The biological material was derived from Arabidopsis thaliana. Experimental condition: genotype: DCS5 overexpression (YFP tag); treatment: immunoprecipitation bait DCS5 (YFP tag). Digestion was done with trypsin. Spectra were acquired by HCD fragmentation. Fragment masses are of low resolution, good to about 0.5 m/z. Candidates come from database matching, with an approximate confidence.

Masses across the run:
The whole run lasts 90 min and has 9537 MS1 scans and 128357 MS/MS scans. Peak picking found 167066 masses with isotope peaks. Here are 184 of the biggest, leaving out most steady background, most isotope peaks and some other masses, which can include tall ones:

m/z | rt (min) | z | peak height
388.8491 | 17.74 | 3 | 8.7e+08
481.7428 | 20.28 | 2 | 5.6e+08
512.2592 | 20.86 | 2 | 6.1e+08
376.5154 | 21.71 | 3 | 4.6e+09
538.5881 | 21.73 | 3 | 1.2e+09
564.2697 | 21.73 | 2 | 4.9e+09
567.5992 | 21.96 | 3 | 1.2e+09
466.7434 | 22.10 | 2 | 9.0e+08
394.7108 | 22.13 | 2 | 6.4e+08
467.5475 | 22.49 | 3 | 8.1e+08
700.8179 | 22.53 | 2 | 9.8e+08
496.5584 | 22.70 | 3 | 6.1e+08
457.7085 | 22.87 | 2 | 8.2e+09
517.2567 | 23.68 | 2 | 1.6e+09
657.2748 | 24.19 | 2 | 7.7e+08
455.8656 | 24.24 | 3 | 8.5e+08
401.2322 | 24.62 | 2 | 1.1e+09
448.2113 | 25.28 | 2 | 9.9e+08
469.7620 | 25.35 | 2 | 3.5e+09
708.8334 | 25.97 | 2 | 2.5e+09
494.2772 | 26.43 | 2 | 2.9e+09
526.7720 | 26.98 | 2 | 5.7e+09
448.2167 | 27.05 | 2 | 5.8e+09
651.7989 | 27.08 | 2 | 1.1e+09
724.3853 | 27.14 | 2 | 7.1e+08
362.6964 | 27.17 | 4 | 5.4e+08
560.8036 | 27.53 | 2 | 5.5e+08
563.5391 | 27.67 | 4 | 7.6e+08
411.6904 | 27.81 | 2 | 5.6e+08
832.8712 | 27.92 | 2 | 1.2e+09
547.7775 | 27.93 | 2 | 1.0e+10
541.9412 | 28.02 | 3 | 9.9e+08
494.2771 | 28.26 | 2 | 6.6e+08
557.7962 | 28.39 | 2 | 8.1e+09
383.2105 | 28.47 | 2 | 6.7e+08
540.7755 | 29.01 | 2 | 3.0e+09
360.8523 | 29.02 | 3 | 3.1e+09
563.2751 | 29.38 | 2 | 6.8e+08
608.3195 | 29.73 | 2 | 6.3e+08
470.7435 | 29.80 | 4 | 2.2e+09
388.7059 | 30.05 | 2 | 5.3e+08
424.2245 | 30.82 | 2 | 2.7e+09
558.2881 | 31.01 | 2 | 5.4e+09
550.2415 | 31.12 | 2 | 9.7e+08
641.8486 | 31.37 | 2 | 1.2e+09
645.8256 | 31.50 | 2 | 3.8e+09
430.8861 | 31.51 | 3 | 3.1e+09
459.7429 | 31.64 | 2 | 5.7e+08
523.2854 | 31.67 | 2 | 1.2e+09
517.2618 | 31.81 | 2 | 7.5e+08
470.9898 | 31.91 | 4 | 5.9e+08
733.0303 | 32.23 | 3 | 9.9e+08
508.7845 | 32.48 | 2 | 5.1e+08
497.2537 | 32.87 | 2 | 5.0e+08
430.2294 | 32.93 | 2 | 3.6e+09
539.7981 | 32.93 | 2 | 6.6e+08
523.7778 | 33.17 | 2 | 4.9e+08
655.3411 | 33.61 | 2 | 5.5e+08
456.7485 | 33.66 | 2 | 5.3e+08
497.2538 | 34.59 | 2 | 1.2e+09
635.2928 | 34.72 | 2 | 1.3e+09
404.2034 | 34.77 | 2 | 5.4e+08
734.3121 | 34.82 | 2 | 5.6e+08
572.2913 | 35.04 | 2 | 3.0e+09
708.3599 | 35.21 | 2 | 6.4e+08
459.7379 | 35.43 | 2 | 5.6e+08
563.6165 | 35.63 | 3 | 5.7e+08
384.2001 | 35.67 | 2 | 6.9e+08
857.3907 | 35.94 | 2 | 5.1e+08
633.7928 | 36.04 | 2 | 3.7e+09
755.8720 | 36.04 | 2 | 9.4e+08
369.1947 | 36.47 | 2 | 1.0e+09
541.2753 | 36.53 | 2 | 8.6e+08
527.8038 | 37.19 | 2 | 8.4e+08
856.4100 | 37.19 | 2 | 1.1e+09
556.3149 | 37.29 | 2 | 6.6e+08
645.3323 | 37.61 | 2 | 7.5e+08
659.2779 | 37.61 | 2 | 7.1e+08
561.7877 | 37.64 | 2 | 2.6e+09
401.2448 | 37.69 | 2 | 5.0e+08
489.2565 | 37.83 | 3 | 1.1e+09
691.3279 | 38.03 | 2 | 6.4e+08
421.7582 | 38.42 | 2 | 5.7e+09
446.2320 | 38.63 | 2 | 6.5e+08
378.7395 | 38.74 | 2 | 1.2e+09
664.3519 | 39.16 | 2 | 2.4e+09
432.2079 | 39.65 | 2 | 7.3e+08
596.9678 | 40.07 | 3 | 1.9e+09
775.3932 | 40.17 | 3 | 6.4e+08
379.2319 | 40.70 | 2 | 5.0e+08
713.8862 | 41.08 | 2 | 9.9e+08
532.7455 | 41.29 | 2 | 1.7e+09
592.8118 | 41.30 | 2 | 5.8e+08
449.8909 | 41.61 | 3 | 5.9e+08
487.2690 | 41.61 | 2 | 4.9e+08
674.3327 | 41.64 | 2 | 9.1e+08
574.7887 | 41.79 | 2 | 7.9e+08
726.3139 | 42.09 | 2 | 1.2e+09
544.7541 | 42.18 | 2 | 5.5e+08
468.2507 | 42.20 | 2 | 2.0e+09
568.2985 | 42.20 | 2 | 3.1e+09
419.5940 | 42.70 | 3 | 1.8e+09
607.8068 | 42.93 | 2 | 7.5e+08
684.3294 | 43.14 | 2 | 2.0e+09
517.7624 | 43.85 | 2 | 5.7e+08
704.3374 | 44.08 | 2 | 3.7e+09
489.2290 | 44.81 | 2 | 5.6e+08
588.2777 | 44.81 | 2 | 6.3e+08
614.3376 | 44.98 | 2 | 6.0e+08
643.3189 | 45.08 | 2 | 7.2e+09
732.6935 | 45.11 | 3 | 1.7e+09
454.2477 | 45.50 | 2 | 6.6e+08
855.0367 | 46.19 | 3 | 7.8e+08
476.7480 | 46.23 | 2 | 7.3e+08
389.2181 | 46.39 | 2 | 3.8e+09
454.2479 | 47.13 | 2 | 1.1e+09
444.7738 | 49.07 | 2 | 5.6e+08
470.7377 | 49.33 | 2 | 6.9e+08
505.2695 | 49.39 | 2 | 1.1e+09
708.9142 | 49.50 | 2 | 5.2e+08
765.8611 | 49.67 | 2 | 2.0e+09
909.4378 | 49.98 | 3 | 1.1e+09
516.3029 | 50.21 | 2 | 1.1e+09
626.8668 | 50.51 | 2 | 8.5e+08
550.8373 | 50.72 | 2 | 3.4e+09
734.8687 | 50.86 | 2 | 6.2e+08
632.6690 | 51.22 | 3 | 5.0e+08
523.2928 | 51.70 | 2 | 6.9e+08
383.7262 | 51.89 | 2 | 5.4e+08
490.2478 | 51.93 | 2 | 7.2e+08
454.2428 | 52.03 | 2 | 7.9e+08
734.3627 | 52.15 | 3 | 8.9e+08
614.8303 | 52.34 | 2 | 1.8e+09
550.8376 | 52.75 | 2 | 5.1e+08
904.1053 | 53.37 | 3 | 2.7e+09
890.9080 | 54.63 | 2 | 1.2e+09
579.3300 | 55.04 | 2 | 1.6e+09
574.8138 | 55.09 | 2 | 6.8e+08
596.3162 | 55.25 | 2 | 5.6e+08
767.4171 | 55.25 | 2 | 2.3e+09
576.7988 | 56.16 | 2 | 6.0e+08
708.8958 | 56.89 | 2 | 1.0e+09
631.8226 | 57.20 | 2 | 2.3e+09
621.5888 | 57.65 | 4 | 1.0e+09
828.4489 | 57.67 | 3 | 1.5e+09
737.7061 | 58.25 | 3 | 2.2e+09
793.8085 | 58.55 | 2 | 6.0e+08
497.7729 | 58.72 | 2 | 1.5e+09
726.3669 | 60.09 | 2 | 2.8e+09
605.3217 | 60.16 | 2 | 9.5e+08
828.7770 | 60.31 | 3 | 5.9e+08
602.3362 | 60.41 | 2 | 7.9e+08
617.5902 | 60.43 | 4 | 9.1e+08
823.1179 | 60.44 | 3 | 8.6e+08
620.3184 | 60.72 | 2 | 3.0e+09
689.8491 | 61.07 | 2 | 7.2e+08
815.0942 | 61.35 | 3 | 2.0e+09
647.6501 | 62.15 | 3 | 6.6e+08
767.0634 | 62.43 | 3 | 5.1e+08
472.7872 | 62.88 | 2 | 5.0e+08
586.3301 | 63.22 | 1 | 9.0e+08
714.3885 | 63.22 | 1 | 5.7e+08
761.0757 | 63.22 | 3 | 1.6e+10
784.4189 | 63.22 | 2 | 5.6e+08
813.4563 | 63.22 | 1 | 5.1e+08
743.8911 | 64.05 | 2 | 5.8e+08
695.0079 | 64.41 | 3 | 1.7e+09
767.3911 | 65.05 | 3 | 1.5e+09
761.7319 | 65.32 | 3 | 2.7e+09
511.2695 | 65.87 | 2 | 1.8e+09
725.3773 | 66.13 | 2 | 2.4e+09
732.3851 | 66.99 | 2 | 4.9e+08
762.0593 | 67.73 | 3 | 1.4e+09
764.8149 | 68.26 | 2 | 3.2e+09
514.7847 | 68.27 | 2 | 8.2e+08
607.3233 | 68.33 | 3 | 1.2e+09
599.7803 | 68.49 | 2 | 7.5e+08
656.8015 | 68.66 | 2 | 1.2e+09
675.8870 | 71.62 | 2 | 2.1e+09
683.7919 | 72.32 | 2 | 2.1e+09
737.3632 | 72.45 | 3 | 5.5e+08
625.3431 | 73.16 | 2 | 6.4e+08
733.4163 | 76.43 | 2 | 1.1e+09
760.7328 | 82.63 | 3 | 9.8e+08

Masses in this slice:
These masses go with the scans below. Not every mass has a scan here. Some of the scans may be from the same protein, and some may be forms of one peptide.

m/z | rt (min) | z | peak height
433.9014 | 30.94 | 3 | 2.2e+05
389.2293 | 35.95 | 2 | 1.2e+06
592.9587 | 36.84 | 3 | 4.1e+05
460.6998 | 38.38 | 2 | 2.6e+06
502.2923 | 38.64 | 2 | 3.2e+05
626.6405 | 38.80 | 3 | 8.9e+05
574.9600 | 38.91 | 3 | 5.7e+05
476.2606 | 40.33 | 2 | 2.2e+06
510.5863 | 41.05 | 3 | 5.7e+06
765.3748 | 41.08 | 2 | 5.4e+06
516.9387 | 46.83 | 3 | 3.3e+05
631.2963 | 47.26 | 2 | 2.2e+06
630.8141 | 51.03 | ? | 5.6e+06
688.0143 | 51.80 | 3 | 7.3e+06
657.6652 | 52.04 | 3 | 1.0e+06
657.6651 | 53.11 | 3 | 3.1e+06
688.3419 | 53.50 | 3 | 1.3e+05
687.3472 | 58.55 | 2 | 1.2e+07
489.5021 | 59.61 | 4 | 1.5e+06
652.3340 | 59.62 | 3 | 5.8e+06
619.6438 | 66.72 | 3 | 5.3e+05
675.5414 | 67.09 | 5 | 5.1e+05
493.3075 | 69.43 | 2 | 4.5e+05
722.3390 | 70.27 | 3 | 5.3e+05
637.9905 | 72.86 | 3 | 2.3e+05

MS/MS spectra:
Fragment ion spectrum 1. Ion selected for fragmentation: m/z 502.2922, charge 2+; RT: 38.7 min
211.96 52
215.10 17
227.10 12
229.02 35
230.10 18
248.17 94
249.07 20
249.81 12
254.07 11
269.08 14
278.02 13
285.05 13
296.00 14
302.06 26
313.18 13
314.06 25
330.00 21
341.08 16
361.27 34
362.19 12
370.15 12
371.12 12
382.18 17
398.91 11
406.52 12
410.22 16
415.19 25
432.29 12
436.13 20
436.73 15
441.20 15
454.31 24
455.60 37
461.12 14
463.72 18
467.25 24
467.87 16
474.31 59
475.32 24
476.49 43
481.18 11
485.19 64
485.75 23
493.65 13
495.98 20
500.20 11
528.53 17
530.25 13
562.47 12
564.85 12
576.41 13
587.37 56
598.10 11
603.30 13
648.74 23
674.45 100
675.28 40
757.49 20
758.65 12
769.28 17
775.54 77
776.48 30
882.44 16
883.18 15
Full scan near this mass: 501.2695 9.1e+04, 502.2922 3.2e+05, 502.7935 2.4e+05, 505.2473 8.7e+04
Peaks accounted for:
  248.17 y2
  361.27 y3
  474.31 y4
  587.37 y5
  674.45 y6
  775.54 y7
  229.02 b2
  330.00 b3
  530.25 b5
  757.49 y7-18
  211.96 b2-17
  313.18 b3-17
  302.06 a3
  475.32 y4 iso1
  675.28 y6 iso1
  758.65 y7-18 iso1
  776.48 y7 iso1
Call: NNTSLLITK
P(correct): 99%
Not ruled out: none found
From: Pyruvate dehydrogenase E1 component subunit alpha (AT9943_LOCUS7, A0A7G2DRX4)

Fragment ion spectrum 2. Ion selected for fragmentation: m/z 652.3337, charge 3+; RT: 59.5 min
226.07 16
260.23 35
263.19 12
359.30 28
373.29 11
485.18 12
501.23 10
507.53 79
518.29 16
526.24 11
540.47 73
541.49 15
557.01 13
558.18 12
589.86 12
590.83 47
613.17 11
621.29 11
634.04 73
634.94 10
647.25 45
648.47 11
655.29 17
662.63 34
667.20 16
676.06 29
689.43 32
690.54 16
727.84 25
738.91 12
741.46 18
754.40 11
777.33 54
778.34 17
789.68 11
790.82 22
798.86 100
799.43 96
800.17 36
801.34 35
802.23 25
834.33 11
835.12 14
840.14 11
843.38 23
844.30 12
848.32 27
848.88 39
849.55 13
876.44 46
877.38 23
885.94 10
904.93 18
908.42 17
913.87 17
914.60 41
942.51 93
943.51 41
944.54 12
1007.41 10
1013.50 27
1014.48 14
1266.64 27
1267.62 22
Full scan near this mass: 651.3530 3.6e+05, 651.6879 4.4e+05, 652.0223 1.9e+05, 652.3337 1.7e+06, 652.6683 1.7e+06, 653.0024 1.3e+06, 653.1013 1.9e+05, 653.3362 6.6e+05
Peaks accounted for:
  260.23 y2
  359.30 y3
  777.33 y7
  876.44 y8
  1013.50 y9
  507.53 y9(2+)
  557.01 y10(2+)
  1266.64 y12
  634.04 y12(2+)
  727.84 y14(2+)
  590.83 y17(3+)
  913.87 y18(2+)
  501.23 b5
  689.43 b7
  843.38 b9
  942.51 b10
  540.47 b11(2+)
  589.86 b12(2+)
  647.25 b13(2+)
  676.06 b14(2+)
  741.46 b15(2+)
  798.86 b16(2+)
  848.88 b17(2+)
  904.93 b18(2+) or y18-18(2+)
  690.54 b7 iso1
  778.34 y7 iso1
  844.30 b9 iso1
  877.38 y8 iso1
  943.51 b10 iso1
  1014.48 y9 iso1
  1267.62 y12 iso1
Call: KGPAFGMPGVHVDGMDVLK
P(correct): 99%
Not ruled out: none found
From: Pyruvate dehydrogenase E1 component subunit alpha (AT9943_LOCUS7, A0A7G2DRX4)

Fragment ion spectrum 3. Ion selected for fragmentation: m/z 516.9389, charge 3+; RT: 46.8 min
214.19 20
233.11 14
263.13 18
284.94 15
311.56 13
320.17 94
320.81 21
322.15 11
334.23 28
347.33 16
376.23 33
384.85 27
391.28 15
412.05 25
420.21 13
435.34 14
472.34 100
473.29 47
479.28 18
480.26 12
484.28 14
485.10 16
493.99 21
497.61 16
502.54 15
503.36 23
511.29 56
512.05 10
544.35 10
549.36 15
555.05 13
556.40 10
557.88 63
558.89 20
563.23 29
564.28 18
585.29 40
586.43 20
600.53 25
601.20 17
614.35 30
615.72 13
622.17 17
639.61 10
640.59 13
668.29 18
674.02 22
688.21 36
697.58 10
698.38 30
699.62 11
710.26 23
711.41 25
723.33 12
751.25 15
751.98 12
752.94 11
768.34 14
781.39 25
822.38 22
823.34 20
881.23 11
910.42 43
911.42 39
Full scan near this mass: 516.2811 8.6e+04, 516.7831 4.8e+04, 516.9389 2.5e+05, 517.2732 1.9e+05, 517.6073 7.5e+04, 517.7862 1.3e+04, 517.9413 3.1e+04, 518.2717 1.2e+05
Peaks accounted for:
  322.15 y2
  435.34 y3
  563.23 y4
  710.26 y5
  781.39 y6
  391.28 y6(2+)
  910.42 y7
  214.19 b3(2+)
  320.17 b5(2+)
  768.34 b6
  384.85 b6(2+)
  420.21 b7(2+)
  493.99 b8(2+)
  557.88 b9(2+)
  614.35 b10(2+)
  688.21 b11(2+)
  511.29 precursor-18(3+)
Call: NRRPDEAFQLFR
P(correct): 99%
Not ruled out: none found
From: Pentatricopeptide repeat-containing protein At3g26630, chloroplastic (PCMP-A6, Q38959)

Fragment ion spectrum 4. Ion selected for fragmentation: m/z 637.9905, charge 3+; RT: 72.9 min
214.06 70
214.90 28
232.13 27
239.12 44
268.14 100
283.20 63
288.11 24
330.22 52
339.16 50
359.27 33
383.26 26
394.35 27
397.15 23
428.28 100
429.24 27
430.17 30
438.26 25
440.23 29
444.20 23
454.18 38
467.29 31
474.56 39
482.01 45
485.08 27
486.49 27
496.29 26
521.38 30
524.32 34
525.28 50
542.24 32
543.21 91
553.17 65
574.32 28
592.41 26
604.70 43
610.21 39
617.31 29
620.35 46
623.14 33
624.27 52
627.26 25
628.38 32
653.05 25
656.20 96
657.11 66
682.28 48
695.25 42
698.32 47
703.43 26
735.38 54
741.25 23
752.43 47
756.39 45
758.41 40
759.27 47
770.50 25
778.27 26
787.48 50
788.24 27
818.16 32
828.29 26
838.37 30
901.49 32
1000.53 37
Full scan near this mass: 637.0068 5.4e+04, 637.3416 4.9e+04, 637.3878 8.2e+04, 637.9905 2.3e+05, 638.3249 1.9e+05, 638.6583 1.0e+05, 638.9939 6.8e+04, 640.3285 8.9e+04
Peaks accounted for:
  232.13 y3
  428.28 y5
  214.06 b2
  430.17 b4
  543.21 b5
  656.20 b6
  787.48 b7
  394.35 b7(2+)
  901.49 b8
  1000.53 b9
  429.24 y5 iso1
Call: NVTDLIMNVGAGGGGGAPVAAA
P(correct): 60%
Not ruled out: anything else - 40%
From: Pyruvate dehydrogenase E1 component subunit alpha (AT9943_LOCUS7, A0A7G2DRX4) (or a close relative), if the peptide is right

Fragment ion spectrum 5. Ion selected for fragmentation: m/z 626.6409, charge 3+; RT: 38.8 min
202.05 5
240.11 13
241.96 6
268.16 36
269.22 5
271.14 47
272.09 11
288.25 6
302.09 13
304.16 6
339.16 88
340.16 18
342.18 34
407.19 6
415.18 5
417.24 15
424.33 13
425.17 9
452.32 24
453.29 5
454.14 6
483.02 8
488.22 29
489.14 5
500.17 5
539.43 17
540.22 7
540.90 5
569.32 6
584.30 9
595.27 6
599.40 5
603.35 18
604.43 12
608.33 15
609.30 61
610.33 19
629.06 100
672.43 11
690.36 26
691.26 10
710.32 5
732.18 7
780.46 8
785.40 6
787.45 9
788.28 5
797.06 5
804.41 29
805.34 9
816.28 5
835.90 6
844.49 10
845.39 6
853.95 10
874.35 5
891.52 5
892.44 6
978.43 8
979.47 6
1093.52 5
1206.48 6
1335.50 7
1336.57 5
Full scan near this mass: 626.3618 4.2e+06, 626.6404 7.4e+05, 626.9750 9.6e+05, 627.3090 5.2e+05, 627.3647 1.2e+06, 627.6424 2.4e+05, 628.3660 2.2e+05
Peaks accounted for:
  304.16 y2
  417.24 y3
  488.22 y4
  603.35 y5
  690.36 y6
  804.41 y7
  891.52 y8
  978.43 y9
  1093.52 y10
  1206.48 y11
  1335.50 y12
  302.09 b3
  415.18 b4
  672.43 b6
  785.40 b7
  787.45 y7-17
  489.14 y4 iso1
  691.26 y6 iso1
  788.28 y7-17 iso1
  805.34 y7 iso1
  979.47 y9 iso1
  1336.57 y12 iso1
Call: TAELKELDSSNSDAIER
P(correct): 99%
Not ruled out: none found
From: Beta carbonic anhydrase 4 (BCA4, Q94CE4)

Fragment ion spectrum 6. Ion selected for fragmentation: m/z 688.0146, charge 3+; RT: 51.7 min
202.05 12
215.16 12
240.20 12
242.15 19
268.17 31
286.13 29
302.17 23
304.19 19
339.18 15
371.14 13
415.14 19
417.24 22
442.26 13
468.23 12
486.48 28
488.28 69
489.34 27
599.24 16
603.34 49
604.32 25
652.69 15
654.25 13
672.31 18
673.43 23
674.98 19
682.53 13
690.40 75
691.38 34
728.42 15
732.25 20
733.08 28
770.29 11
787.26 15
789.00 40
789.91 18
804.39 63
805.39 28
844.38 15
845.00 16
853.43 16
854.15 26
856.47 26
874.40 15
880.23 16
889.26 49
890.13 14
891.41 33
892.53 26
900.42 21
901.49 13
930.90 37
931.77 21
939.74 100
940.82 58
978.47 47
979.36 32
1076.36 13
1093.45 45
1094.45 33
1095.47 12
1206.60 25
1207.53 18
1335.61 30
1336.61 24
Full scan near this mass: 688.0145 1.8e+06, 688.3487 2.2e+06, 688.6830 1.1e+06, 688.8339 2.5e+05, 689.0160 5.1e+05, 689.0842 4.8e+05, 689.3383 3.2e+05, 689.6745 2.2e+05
Compared with scan 5, this peptide measures about 184.12 Da heavier. The peaks in common include scan 5's y5, y6, y7, y8, y9, y10, y11 and y12. Moved by the same mass: that scan's b4 to 599.24 (b6 here), b6 to 856.47 (b8 here).
Peaks accounted for:
  304.19 y2
  417.24 y3
  488.28 y4
  603.34 y5
  302.17 y5(2+)
  690.40 y6
  804.39 y7
  891.41 y8
  978.47 y9
  1093.45 y10
  1206.60 y11
  1335.61 y12
  732.25 y13(2+)
  789.00 y14(2+)
  853.43 y15(2+)
  889.26 y16(2+)
  939.74 y17(2+)
  286.13 b3
  599.24 b6
  856.47 b8
  672.31 y6-18
  874.40 y8-17
  844.38 y15-18(2+)
  268.17 b3-18
  339.18 b4-18
  468.23 b5-18
  489.34 y4 iso1
  604.32 y5 iso1
  691.38 y6 iso1
  805.39 y7 iso1
  979.36 y9 iso1
  1094.45 y10 iso1
  1207.53 y11 iso1
  1336.61 y12 iso1
Call: ALTAELKELDSSNSDAIER
P(correct): 99%
Not ruled out: none found
From: Beta carbonic anhydrase 4 (BCA4, Q94CE4)

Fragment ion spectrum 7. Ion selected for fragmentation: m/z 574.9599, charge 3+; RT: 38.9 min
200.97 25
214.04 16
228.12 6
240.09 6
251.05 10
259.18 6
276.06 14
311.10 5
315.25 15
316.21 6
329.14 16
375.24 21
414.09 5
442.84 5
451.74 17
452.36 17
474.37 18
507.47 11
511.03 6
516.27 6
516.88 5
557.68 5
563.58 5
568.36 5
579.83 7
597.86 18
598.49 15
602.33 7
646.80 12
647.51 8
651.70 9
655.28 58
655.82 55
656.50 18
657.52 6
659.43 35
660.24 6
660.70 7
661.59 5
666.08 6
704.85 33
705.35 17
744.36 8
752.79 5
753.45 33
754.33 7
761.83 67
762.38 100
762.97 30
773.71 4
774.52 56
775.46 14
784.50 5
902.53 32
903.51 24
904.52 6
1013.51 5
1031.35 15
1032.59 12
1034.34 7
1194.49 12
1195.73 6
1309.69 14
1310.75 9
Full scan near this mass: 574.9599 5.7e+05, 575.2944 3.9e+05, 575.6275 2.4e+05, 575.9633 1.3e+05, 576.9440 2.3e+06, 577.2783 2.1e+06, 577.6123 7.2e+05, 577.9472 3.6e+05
Peaks accounted for:
  276.06 y2
  375.24 y3
  474.37 y4
  602.33 y5
  659.43 y6
  774.52 y7
  902.53 y8
  451.74 y8(2+)
  1031.35 y9
  516.27 y9(2+)
  1194.49 y10
  597.86 y10(2+)
  1309.69 y11
  655.28 y11(2+)
  704.85 y12(2+)
  761.83 y13(2+)
  200.97 b2
  315.25 b3
  414.09 b4
  259.18 y2-17
  442.84 y8-18(2+)
  1013.51 y9-18
  507.47 y9-18(2+)
  646.80 y11-17(2+) or y11-18(2+)
  660.24 y6 iso1
  775.46 y7 iso1
  903.51 y8 iso1
  1310.75 y11 iso1
Call: SINVDYEKDGQVVTR
P(correct): 99%
Not ruled out: none found
From: Jacalin-related lectin 10 (JAL10, Q8GWI7)

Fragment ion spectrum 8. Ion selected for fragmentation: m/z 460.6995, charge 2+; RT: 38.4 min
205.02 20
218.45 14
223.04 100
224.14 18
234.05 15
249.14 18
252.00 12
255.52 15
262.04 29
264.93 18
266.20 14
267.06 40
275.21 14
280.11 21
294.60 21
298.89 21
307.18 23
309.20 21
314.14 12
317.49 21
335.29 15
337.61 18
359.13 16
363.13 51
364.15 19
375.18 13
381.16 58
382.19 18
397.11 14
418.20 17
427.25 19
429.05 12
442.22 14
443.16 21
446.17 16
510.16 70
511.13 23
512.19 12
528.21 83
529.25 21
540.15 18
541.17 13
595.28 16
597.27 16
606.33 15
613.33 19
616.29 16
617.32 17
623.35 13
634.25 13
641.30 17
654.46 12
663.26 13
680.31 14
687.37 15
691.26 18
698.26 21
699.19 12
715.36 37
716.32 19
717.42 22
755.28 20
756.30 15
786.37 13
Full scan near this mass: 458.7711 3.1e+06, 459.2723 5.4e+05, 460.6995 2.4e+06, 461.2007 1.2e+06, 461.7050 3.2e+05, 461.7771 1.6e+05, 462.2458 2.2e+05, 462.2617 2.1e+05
Peaks accounted for:
  223.04 y2
  280.11 y3
  540.15 y5
  267.06 b2
  381.16 b3
  528.21 b4
  641.30 b5
  698.26 b6
  755.28 b7
  205.02 y2-18
  262.04 y3-18
  249.14 b2-18
  363.13 b3-18
  510.16 b4-18
  382.19 b3 iso1
  529.25 b4 iso1
  699.19 b6 iso1
Call: EHNM[+15.9949]LGGF
P(correct): 99%
Not ruled out: none found
From: Pyruvate dehydrogenase E1 component subunit alpha (AT9943_LOCUS7, A0A7G2DRX4)

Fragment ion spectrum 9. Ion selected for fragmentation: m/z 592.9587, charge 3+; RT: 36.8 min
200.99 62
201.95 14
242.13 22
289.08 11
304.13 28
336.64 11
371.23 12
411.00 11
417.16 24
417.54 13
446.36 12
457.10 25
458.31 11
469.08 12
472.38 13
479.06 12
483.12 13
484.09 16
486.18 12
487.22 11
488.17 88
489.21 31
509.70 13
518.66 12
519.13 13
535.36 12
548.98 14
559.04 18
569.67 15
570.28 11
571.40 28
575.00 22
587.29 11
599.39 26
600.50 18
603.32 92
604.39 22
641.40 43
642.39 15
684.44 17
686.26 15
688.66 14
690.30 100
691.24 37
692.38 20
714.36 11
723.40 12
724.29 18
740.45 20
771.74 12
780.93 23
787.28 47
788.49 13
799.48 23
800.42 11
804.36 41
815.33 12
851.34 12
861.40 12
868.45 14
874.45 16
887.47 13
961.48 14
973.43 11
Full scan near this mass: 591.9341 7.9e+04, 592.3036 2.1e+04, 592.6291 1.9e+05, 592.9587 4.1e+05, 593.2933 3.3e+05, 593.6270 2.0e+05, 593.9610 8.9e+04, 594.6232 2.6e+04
Against scan 5, this peptide measures about 101.05 Da lighter. Recurring here: scan 5's y2, y3, y4, y5, y6 and y7. Shifted by that mass: that scan's b3 to 200.99 (b2 here), b6 to 571.40 (b5 here), b7 to 684.44 (b6 here).
Peaks accounted for:
  304.13 y2
  417.16 y3
  488.17 y4
  603.32 y5
  690.30 y6
  804.36 y7
  446.36 y8(2+)
  200.99 b2
  571.40 b5
  684.44 b6
  799.48 b7
  973.43 b9
  489.21 y4 iso1
  604.39 y5 iso1
  691.24 y6 iso1
  800.42 b7 iso1
Call: AELKELDSSNSDAIER
P(correct): 99%
Not ruled out: none found
From: Beta carbonic anhydrase 4 (BCA4, Q94CE4)

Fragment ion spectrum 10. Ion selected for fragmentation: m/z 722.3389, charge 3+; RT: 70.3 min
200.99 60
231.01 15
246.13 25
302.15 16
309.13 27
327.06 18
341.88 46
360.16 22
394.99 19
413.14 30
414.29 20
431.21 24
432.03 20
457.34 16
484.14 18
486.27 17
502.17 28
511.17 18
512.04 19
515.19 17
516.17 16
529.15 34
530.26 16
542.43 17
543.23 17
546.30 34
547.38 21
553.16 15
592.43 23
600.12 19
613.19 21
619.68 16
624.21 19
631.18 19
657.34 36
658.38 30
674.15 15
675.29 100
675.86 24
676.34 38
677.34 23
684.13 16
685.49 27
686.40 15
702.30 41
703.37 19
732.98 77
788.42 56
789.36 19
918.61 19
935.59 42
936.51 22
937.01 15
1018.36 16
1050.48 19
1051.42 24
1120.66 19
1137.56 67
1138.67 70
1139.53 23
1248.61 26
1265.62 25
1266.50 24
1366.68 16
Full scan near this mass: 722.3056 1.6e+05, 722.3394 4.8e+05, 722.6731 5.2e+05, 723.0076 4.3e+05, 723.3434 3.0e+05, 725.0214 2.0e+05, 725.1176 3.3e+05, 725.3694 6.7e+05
Peaks accounted for:
  246.13 y2
  546.30 y4
  675.29 y5
  788.42 y6
  394.99 y6(2+)
  935.59 y7
  1050.48 y8
  1137.56 y9
  1265.62 y10
  1366.68 y11
  684.13 y11(2+)
  918.61 y16(2+)
  200.99 b2
  631.18 b6
  702.30 b7
  515.19 b10(2+)
  657.34 y5-18
  1248.61 y10-17
  613.19 b6-18
  302.15 a3
  703.37 b7 iso1
  789.36 y6 iso1
  936.51 y7 iso1
  1266.50 y10 iso1
Call: SIEDDAAPTQSDFIENWVK
P(correct): 99%
Not ruled out: none found
From: Beta carbonic anhydrase 4 (BCA4, Q94CE4)

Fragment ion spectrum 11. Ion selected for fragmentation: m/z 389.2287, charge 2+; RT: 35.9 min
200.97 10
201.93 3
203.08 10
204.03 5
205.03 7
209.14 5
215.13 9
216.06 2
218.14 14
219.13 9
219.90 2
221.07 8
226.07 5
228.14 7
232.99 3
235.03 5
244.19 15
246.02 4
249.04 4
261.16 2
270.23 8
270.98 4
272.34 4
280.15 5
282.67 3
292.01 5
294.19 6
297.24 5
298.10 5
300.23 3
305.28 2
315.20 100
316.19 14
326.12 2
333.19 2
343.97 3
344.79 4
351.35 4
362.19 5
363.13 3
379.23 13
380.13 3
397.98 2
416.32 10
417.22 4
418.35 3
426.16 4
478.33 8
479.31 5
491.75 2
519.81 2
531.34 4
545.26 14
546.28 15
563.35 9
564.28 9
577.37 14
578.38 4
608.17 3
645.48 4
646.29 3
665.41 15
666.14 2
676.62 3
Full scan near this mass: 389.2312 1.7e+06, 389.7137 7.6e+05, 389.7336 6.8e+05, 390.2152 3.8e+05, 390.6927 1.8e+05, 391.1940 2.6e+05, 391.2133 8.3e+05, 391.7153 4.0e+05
Peaks accounted for:
  218.14 y2
  315.20 y3
  416.32 y4
  563.35 y5
  215.13 b2
  362.19 b3
  297.24 y3-18
  545.26 y5-18
  546.28 y5-17
  417.22 y4 iso1
Call: TLFTPAK
P(correct): 99%
Not ruled out: none found
From: Berberine bridge enzyme-like 24 (At5g44380, Q9FKV0)

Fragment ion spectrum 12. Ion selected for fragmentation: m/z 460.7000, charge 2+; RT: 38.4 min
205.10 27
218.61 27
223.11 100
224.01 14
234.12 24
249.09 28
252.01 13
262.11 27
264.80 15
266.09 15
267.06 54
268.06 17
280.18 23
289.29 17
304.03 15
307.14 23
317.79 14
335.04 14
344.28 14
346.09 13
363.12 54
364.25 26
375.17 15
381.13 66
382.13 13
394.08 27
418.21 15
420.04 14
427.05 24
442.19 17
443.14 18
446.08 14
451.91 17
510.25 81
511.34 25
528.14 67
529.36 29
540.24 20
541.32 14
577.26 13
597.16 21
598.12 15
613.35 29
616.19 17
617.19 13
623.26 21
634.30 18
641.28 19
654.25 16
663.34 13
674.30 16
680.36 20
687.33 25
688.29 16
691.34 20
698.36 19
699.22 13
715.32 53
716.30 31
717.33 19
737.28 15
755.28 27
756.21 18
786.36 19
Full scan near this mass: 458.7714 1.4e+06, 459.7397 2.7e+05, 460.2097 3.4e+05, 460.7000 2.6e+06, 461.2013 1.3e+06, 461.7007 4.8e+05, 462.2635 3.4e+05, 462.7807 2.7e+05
Same precursor as scan 8 and at about the same time. Shared peaks include scan 8's b3, b4, b5, b6, b7, y2, y3 and y5.
Peaks accounted for:
  223.11 y2
  280.18 y3
  540.24 y5
  654.25 y6
  267.06 b2
  381.13 b3
  528.14 b4
  641.28 b5
  698.36 b6
  755.28 b7
  205.10 y2-18
  262.11 y3-18
  249.09 b2-18
  363.12 b3-18
  623.26 b5-18
  737.28 b7-18
  451.91 precursor-18(2+)
  382.13 b3 iso1
Call: EHNM[+15.9949]LGGF
P(correct): 99%
Not ruled out: none found
From: Pyruvate dehydrogenase E1 component subunit alpha (AT9943_LOCUS7, A0A7G2DRX4)

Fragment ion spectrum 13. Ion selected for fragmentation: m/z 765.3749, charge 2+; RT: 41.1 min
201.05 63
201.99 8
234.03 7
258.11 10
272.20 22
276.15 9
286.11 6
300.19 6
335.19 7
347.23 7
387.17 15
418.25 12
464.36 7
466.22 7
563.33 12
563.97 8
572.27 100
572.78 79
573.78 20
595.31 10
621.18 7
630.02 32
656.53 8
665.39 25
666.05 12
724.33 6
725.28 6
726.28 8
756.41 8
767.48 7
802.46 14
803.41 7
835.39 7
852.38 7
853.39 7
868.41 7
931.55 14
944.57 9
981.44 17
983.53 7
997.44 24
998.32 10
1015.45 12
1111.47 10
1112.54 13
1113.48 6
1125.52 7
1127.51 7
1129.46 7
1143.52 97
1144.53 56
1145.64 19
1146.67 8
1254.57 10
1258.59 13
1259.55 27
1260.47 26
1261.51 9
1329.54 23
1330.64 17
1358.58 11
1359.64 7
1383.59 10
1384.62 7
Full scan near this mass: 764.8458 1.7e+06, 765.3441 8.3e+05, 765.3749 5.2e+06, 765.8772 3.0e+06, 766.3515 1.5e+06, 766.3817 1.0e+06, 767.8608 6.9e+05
Peaks accounted for:
  276.15 y2
  347.23 y3
  418.25 y4
  802.46 y7
  931.55 y8
  1143.52 y10
  572.27 y10(2+)
  1258.59 y11
  630.02 y11(2+)
  1329.54 y12
  665.39 y12(2+)
  201.05 b2
  272.20 b3
  387.17 b4
  997.44 b9
  1112.54 b10
  1254.57 b12
  1383.59 b13
  258.11 y2-18
  1125.52 y10-18
  563.33 y10-18(2+)
  656.53 y12-18(2+)
  756.41 precursor-18(2+)
  803.41 y7 iso1
  998.32 b9 iso1
  1113.48 b10 iso1
  1144.53 y10 iso1
  1330.64 y12 iso1
  1384.62 b13 iso1
Call: SLADPDELRDAAEK
P(correct): 99%
Not ruled out: none found
From: Pyruvate dehydrogenase E1 component subunit alpha (AT9943_LOCUS7, A0A7G2DRX4)

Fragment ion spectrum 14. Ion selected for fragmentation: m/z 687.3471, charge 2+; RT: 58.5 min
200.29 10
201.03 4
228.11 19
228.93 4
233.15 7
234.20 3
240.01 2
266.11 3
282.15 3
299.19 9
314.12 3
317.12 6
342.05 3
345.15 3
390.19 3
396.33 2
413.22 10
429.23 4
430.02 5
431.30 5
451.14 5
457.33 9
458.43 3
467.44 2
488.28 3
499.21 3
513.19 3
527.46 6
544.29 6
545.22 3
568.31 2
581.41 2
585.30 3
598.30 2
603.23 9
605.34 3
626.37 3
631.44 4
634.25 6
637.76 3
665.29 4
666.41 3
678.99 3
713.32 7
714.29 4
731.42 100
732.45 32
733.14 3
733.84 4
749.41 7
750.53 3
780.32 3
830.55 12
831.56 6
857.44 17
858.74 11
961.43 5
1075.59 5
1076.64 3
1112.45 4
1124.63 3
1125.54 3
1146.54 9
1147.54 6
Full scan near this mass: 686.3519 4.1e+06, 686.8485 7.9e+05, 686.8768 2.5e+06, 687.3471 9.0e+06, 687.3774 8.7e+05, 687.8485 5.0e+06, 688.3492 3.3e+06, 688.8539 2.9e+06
Peaks accounted for:
  390.19 y3
  634.25 y5
  731.42 y6
  830.55 y7
  961.43 y8
  1075.59 y9
  1146.54 y10
  228.11 b2
  299.19 b3
  413.22 b4
  544.29 b5
  713.32 y6-18
  282.15 b3-17
  396.33 b4-17
  626.37 b6-17
  200.29 a2
  732.45 y6 iso1
  831.56 y7 iso1
  1076.64 y9 iso1
  1147.54 y10 iso1
Call: NIANMVPPFDQK
P(correct): 99%
Not ruled out: none found
From: Beta carbonic anhydrase 4 (BCA4, Q94CE4)

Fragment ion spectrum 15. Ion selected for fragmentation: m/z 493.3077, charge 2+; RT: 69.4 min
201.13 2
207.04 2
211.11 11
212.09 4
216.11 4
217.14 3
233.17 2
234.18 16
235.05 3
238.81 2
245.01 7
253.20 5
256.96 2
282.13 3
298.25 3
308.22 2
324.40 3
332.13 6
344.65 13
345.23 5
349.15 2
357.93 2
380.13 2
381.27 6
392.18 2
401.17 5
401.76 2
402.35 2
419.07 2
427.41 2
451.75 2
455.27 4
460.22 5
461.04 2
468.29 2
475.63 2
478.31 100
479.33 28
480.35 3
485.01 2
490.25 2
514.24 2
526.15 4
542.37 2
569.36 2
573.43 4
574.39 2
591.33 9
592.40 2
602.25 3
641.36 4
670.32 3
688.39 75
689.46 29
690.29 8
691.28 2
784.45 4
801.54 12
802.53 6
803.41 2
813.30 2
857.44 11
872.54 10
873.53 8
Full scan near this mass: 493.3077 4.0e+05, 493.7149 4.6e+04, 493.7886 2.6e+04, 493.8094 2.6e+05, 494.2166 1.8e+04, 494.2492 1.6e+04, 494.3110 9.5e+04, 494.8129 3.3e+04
Peaks accounted for:
  234.18 y2
  381.27 y3
  478.31 y4
  591.33 y5
  688.39 y6
  344.65 y6(2+)
  801.54 y7
  872.54 y8
  298.25 b3
  216.11 y2-18
  460.22 y4-18
  573.43 y5-18
  670.32 y6-18
  784.45 y7-17
  461.04 y4-18 iso1
  479.33 y4 iso1
  592.40 y5 iso1
  689.46 y6 iso1
  802.53 y7 iso1
Call: LALPLPFSK
P(correct): 99%
Not ruled out: none found
From: Protein MAEA homolog (MAEA, Q9M2V9)

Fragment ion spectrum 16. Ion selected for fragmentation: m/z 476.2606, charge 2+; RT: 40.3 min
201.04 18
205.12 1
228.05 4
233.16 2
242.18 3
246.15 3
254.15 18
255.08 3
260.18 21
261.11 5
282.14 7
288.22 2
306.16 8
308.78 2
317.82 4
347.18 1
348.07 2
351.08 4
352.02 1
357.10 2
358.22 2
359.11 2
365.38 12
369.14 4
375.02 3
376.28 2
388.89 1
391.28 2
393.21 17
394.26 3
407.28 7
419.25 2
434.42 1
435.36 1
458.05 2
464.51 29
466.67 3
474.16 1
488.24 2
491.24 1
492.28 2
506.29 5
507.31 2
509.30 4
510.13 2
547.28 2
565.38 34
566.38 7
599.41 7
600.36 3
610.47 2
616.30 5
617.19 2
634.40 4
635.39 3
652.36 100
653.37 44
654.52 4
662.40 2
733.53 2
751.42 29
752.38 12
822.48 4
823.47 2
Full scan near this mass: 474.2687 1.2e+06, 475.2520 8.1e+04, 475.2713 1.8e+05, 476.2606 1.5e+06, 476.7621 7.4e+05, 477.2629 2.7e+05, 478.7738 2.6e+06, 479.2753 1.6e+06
Peaks accounted for:
  260.18 y2
  407.28 y3
  565.38 y5
  652.36 y6
  751.42 y7
  822.48 y8
  201.04 b2
  488.24 b5
  242.18 y2-18
  547.28 y5-18
  634.40 y6-18
  282.14 b3-18
  369.14 b4-18
  566.38 y5 iso1
  653.37 y6 iso1
  752.38 y7 iso1
  823.47 y8 iso1
Call: EAVSTGFIK
P(correct): 99%
Not ruled out: none found
From: Pyruvate dehydrogenase E1 component subunit alpha (AT9943_LOCUS7, A0A7G2DRX4)

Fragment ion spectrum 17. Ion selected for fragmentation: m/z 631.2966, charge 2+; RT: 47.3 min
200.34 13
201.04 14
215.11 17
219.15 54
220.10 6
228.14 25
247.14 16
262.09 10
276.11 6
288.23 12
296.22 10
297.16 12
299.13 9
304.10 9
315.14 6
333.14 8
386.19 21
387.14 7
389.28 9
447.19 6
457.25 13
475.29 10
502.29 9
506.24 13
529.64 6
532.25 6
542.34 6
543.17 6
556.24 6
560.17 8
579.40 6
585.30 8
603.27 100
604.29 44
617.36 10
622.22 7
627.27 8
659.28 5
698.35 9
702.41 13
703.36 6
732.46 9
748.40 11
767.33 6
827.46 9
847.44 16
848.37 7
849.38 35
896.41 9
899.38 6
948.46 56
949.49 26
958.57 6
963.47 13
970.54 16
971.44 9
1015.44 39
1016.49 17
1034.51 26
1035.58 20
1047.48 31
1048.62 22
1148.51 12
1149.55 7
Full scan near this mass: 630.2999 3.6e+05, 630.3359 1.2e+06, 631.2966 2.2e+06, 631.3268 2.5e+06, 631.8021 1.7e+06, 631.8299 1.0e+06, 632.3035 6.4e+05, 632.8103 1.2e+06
Against scan 14, the neutral mass is about 112.10 Da lighter. Recurring here: scan 14's b2 and b3. Shifted by that mass: that scan's y8 to 849.38 (y7 here), y9 to 963.47 (y8 here), y10 to 1034.51 (y9 here).
Peaks accounted for:
  262.09 y2
  506.24 y4
  603.27 y5
  702.41 y6
  849.38 y7
  963.47 y8
  1034.51 y9
  228.14 b2
  299.13 b3
  560.17 b5
  659.28 b6
  585.30 y5-18
  542.34 b5-18
  532.25 a5
  622.22 precursor-18(2+)
  604.29 y5 iso1
  703.36 y6 iso1
  1035.58 y9 iso1
Call: NIANM[+15.9949]VPPFDQ
P(correct): 99%
Not ruled out: none found
From: Beta carbonic anhydrase 4 (BCA4, Q94CE4)

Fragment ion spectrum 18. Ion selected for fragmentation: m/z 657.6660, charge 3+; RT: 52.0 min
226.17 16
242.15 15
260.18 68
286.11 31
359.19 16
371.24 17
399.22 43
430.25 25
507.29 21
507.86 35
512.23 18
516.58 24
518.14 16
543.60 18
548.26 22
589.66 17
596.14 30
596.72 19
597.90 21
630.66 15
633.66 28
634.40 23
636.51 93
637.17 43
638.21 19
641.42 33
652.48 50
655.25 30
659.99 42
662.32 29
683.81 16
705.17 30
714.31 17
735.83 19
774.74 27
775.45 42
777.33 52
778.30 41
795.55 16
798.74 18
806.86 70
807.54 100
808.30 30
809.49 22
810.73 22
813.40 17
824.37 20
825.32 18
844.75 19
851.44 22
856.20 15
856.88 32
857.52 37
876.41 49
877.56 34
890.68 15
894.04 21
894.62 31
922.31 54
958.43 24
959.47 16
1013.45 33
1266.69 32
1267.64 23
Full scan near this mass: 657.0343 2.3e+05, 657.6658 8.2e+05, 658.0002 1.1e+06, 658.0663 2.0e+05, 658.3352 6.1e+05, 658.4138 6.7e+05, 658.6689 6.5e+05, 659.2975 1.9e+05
Relative to scan 2, this peptide measures about 16.00 Da heavier. The peaks in common include scan 2's y2, y3, y7, y8, y9, y9(2+), y12 and y12(2+). Moved by the same mass, divided by the ion's charge: scan 2's b7 to 705.17, b10 to 958.43, b12(2+) to 597.90, b13(2+) to 655.25, b14(2+) to 683.81.
Peaks accounted for:
  260.18 y2
  359.19 y3
  662.32 y6
  777.33 y7
  876.41 y8
  1013.45 y9
  507.29 y9(2+)
  1266.69 y12
  633.66 y12(2+)
  735.83 y14(2+)
  844.75 y16(2+)
  596.14 y17(3+)
  922.31 y18(2+)
  705.17 b7
  430.25 b9(2+)
  958.43 b10
  597.90 b12(2+)
  399.22 b12(3+)
  655.25 b13(2+)
  683.81 b14(2+)
  806.86 b16(2+)
  856.88 b17(2+)
  242.15 y2-18
  877.56 y8 iso1
  959.47 b10 iso1
  1267.64 y12 iso1
Call: KGPAFGM[+15.9949]PGVHVDGMDVLK
P(correct): 99%
Not ruled out: none found
From: Pyruvate dehydrogenase E1 component subunit alpha (AT9943_LOCUS7, A0A7G2DRX4)

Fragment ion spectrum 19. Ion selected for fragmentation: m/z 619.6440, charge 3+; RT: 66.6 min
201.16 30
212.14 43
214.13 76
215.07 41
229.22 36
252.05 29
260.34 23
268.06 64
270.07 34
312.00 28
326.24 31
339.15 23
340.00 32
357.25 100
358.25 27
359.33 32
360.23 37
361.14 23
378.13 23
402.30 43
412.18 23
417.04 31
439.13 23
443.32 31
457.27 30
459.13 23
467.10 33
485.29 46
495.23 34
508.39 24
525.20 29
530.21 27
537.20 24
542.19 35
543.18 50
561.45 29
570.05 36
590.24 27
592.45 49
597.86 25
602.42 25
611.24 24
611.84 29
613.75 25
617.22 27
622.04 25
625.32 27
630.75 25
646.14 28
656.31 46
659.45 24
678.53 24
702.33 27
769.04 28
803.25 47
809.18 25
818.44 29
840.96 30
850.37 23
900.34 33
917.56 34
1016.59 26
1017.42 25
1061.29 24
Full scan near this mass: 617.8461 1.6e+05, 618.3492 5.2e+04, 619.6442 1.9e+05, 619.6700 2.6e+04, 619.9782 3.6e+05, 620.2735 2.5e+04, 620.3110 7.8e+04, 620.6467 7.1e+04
Peaks accounted for:
  260.34 y3
  357.25 y4
  485.29 y6
  542.19 y7
  214.13 b2
  543.18 b5
  803.25 b7
  917.56 b8
  1016.59 b9
  537.20 b10(2+)
  339.15 y4-18
  412.18 b4-18
  656.31 y9 or b6
  613.75 precursor-18(3+)
  358.25 y4 iso1
Call: NVTDLIM[+15.9949]NVGAGGGGGAPVAA
P(correct): 99%
Not ruled out: none found
From: Pyruvate dehydrogenase E1 component subunit alpha (AT9943_LOCUS7, A0A7G2DRX4) (or a close relative)

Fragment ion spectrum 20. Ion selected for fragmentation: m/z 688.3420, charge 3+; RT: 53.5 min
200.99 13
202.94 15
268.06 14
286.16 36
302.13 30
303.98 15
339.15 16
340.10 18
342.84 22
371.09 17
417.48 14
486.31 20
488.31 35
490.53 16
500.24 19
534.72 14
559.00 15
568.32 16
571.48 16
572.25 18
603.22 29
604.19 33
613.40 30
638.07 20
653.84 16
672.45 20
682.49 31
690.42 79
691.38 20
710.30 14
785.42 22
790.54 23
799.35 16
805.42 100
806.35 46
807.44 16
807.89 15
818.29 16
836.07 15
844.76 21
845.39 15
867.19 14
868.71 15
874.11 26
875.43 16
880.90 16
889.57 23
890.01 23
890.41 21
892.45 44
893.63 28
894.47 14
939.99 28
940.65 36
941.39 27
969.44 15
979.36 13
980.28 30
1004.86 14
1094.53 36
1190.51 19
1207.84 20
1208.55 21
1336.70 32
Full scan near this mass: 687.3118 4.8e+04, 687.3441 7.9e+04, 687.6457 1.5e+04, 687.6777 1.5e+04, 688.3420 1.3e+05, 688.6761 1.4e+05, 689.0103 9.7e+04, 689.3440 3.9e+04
Compared with scan 6, this peptide measures about 0.98 Da heavier. Shared peaks include scan 6's b3, y4, y5, y6, y16(2+) and y17(2+).
Peaks accounted for:
  488.31 y4
  603.22 y5
  690.42 y6
  805.42 y7
  892.45 y8
  979.36 y9
  490.53 y9(2+)
  1094.53 y10
  604.19 y11(2+)
  1336.70 y12
  889.57 y16(2+)
  939.99 y17(2+)
  286.16 b3
  486.31 b5
  875.43 y8-17
  1190.51 y11-17
  339.15 b4-18
  682.49 precursor-18(3+)
  691.38 y6 iso1
  806.35 y7 iso1
  893.63 y8 iso1
Call: ALTAELKELDSSN[+0.9840]SDAIER
P(correct): 98%
Not ruled out: none found
From: Beta carbonic anhydrase 4 (BCA4, Q94CE4)

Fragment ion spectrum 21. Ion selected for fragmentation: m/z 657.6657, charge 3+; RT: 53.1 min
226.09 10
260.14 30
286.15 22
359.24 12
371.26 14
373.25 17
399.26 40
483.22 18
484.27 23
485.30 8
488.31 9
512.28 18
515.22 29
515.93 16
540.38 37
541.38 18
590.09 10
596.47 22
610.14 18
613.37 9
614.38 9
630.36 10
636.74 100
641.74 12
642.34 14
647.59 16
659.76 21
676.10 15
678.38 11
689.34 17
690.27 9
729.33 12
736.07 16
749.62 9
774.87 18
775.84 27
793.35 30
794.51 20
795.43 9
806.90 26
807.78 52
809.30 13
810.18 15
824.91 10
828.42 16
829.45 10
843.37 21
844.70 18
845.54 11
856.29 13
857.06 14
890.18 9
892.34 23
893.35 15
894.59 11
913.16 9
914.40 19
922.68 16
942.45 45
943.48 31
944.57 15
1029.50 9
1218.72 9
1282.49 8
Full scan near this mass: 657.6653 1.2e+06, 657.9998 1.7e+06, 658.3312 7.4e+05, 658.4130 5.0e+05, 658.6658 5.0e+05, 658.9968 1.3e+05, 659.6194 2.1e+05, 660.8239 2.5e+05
Same precursor as scan 18. A modification may sit on another residue here, which would move the fragments between the two sites. Shared peaks include scan 18's b16(2+), y2, y3 and y14(2+).
Peaks accounted for:
  260.14 y2
  359.24 y3
  678.38 y6
  793.35 y7
  892.34 y8
  1029.50 y9
  515.22 y9(2+)
  1282.49 y12
  641.74 y12(2+)
  736.07 y14(2+)
  809.30 y15(2+)
  689.34 b7
  843.37 b9
  942.45 b10
  540.38 b11(2+)
  647.59 b13(2+)
  676.10 b14(2+)
  749.62 b15(2+)
  806.90 b16(2+)
  856.29 b17(2+)
  483.22 b5-18
  590.09 b12(2+) or y17-18(3+)
  913.16 b18(2+) or y18-18(2+)
  690.27 b7 iso1
  943.48 b10 iso1
Call: KGPAFGMPGVHVDGM[+15.9949]DVLK
P(correct): 99%
Not ruled out: none found
From: Pyruvate dehydrogenase E1 component subunit alpha (AT9943_LOCUS7, A0A7G2DRX4)

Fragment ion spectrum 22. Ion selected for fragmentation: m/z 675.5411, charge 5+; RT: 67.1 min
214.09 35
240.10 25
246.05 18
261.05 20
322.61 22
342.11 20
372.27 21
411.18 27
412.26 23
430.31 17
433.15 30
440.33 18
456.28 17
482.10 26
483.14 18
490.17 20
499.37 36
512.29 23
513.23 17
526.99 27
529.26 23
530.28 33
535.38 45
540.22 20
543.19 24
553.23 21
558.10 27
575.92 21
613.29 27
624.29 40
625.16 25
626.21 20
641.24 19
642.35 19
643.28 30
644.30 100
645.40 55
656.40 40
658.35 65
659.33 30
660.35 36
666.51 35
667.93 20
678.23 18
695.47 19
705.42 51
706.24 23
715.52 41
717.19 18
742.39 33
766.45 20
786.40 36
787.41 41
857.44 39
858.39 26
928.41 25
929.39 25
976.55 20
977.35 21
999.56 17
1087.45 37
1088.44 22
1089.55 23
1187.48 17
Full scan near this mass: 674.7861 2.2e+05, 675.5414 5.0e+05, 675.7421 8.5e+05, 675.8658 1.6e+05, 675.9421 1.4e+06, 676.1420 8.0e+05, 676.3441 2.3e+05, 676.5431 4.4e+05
Peaks accounted for:
  644.30 y6
  715.52 y7
  786.40 y8
  857.44 y9
  928.41 y10
  999.56 y11
  705.42 y17(2+)
  214.09 b2
  430.31 b4
  543.19 b5
  656.40 b6
  787.41 b7
  530.28 y5-17
  645.40 y6 iso1
  858.39 y9 iso1
Call: NVTDLIMNVGAGGGGGAPVAAAAPAAGGGAAAAAPAAEEK
P(correct): 90%
Not ruled out: none found
From: Pyruvate dehydrogenase E1 component subunit alpha (AT9943_LOCUS7, A0A7G2DRX4)

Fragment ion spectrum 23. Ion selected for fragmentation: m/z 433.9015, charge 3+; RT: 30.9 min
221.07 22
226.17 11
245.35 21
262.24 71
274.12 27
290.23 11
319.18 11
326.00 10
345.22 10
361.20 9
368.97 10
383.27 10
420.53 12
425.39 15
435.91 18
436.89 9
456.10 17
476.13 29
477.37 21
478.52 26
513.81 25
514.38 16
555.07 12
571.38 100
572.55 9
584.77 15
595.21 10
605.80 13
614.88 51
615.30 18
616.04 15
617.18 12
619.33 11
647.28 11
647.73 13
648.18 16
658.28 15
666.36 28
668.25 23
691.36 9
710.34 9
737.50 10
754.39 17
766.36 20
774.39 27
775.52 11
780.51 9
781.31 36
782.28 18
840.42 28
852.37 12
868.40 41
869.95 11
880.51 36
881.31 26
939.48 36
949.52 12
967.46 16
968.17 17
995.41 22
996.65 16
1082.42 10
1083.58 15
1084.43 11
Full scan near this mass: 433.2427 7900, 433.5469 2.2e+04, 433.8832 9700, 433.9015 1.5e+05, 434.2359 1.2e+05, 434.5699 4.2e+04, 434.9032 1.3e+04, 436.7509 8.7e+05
Peaks accounted for:
  262.24 y2
  361.20 y3
  571.38 y5
  478.52 y8(2+)
  513.81 y9(2+)
  614.88 y11(2+)
  274.12 b3
  345.22 b4
  939.48 b9
  572.55 y5 iso1
Call: ASDAVREPLVDK
P(correct): 99%
Not ruled out: none found
From: Sugar transporter ERD6-like 7 (At2g48020, P93051)

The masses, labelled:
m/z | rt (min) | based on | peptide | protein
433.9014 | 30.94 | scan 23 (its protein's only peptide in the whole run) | ASDAVREPLVDK | At2g48020 (rests on one peptide)
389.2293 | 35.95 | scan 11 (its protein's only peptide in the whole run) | TLFTPAK | At5g44380 (rests on one peptide)
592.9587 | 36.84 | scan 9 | AELKELDSSNSDAIER | BCA4
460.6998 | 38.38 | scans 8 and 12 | EHNM[+15.9949]LGGF | Pyruvate dehydrogenase E1 component subunit alpha (A0A7G2DRX4)
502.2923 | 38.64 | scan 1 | NNTSLLITK | Pyruvate dehydrogenase E1 component subunit alpha (A0A7G2DRX4)
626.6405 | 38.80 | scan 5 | TAELKELDSSNSDAIER | BCA4
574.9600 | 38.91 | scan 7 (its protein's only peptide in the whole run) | SINVDYEKDGQVVTR | JAL10 (rests on one peptide)
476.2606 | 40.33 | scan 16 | EAVSTGFIK | Pyruvate dehydrogenase E1 component subunit alpha (A0A7G2DRX4)
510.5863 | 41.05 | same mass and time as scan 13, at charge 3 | SLADPDELRDAAEK | Pyruvate dehydrogenase E1 component subunit alpha (A0A7G2DRX4)
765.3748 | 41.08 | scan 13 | SLADPDELRDAAEK | Pyruvate dehydrogenase E1 component subunit alpha (A0A7G2DRX4)
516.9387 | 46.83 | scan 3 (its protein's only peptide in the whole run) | NRRPDEAFQLFR | PCMP-A6 (rests on one peptide)
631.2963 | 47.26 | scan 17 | NIANM[+15.9949]VPPFDQ | BCA4
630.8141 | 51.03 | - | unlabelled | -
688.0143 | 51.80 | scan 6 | ALTAELKELDSSNSDAIER | BCA4
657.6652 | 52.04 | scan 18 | KGPAFGM[+15.9949]PGVHVDGMDVLK | Pyruvate dehydrogenase E1 component subunit alpha (A0A7G2DRX4)
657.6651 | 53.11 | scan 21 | KGPAFGMPGVHVDGM[+15.9949]DVLK | Pyruvate dehydrogenase E1 component subunit alpha (A0A7G2DRX4)
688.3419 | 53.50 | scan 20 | ALTAELKELDSSN[+0.9840]SDAIER | BCA4
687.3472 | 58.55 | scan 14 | NIANMVPPFDQK | BCA4
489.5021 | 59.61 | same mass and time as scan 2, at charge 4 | KGPAFGMPGVHVDGMDVLK | Pyruvate dehydrogenase E1 component subunit alpha (A0A7G2DRX4)
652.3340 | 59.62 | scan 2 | KGPAFGMPGVHVDGMDVLK | Pyruvate dehydrogenase E1 component subunit alpha (A0A7G2DRX4)
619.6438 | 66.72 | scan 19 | NVTDLIM[+15.9949]NVGAGGGGGAPVAA | Pyruvate dehydrogenase E1 component subunit alpha (A0A7G2DRX4) (or a close relative)
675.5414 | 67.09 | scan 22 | NVTDLIMNVGAGGGGGAPVAAAAPAAGGGAAAAAPAAEEK | Pyruvate dehydrogenase E1 component subunit alpha (A0A7G2DRX4)
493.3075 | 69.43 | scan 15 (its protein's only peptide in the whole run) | LALPLPFSK | MAEA (rests on one peptide)
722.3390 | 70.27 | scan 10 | SIEDDAAPTQSDFIENWVK | BCA4
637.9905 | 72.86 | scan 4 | NVTDLIMNVGAGGGGGAPVAAA (uncertain) | Pyruvate dehydrogenase E1 component subunit alpha (A0A7G2DRX4) (or a close relative), if the peptide is right

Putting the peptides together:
- Scans 1, 2, 8, 12, 13, 16, 18, 19, 21 and 22: 7 peptides of Pyruvate dehydrogenase E1 component subunit alpha (AT9943_LOCUS7, A0A7G2DRX4). These scans cover residues 55-94, 183-191, 231-239, 292-299, 386-404 and 436-449 of its 835 residues. 1 of the peptides could also come from a close relative. Scan 4 may belong here too.
- Scans 5, 6, 9, 10, 14, 17 and 20: 6 peptides of Beta carbonic anhydrase 4 (BCA4, Q94CE4). These scans cover residues 55-73, 132-143 and 180-198 of its 280 residues.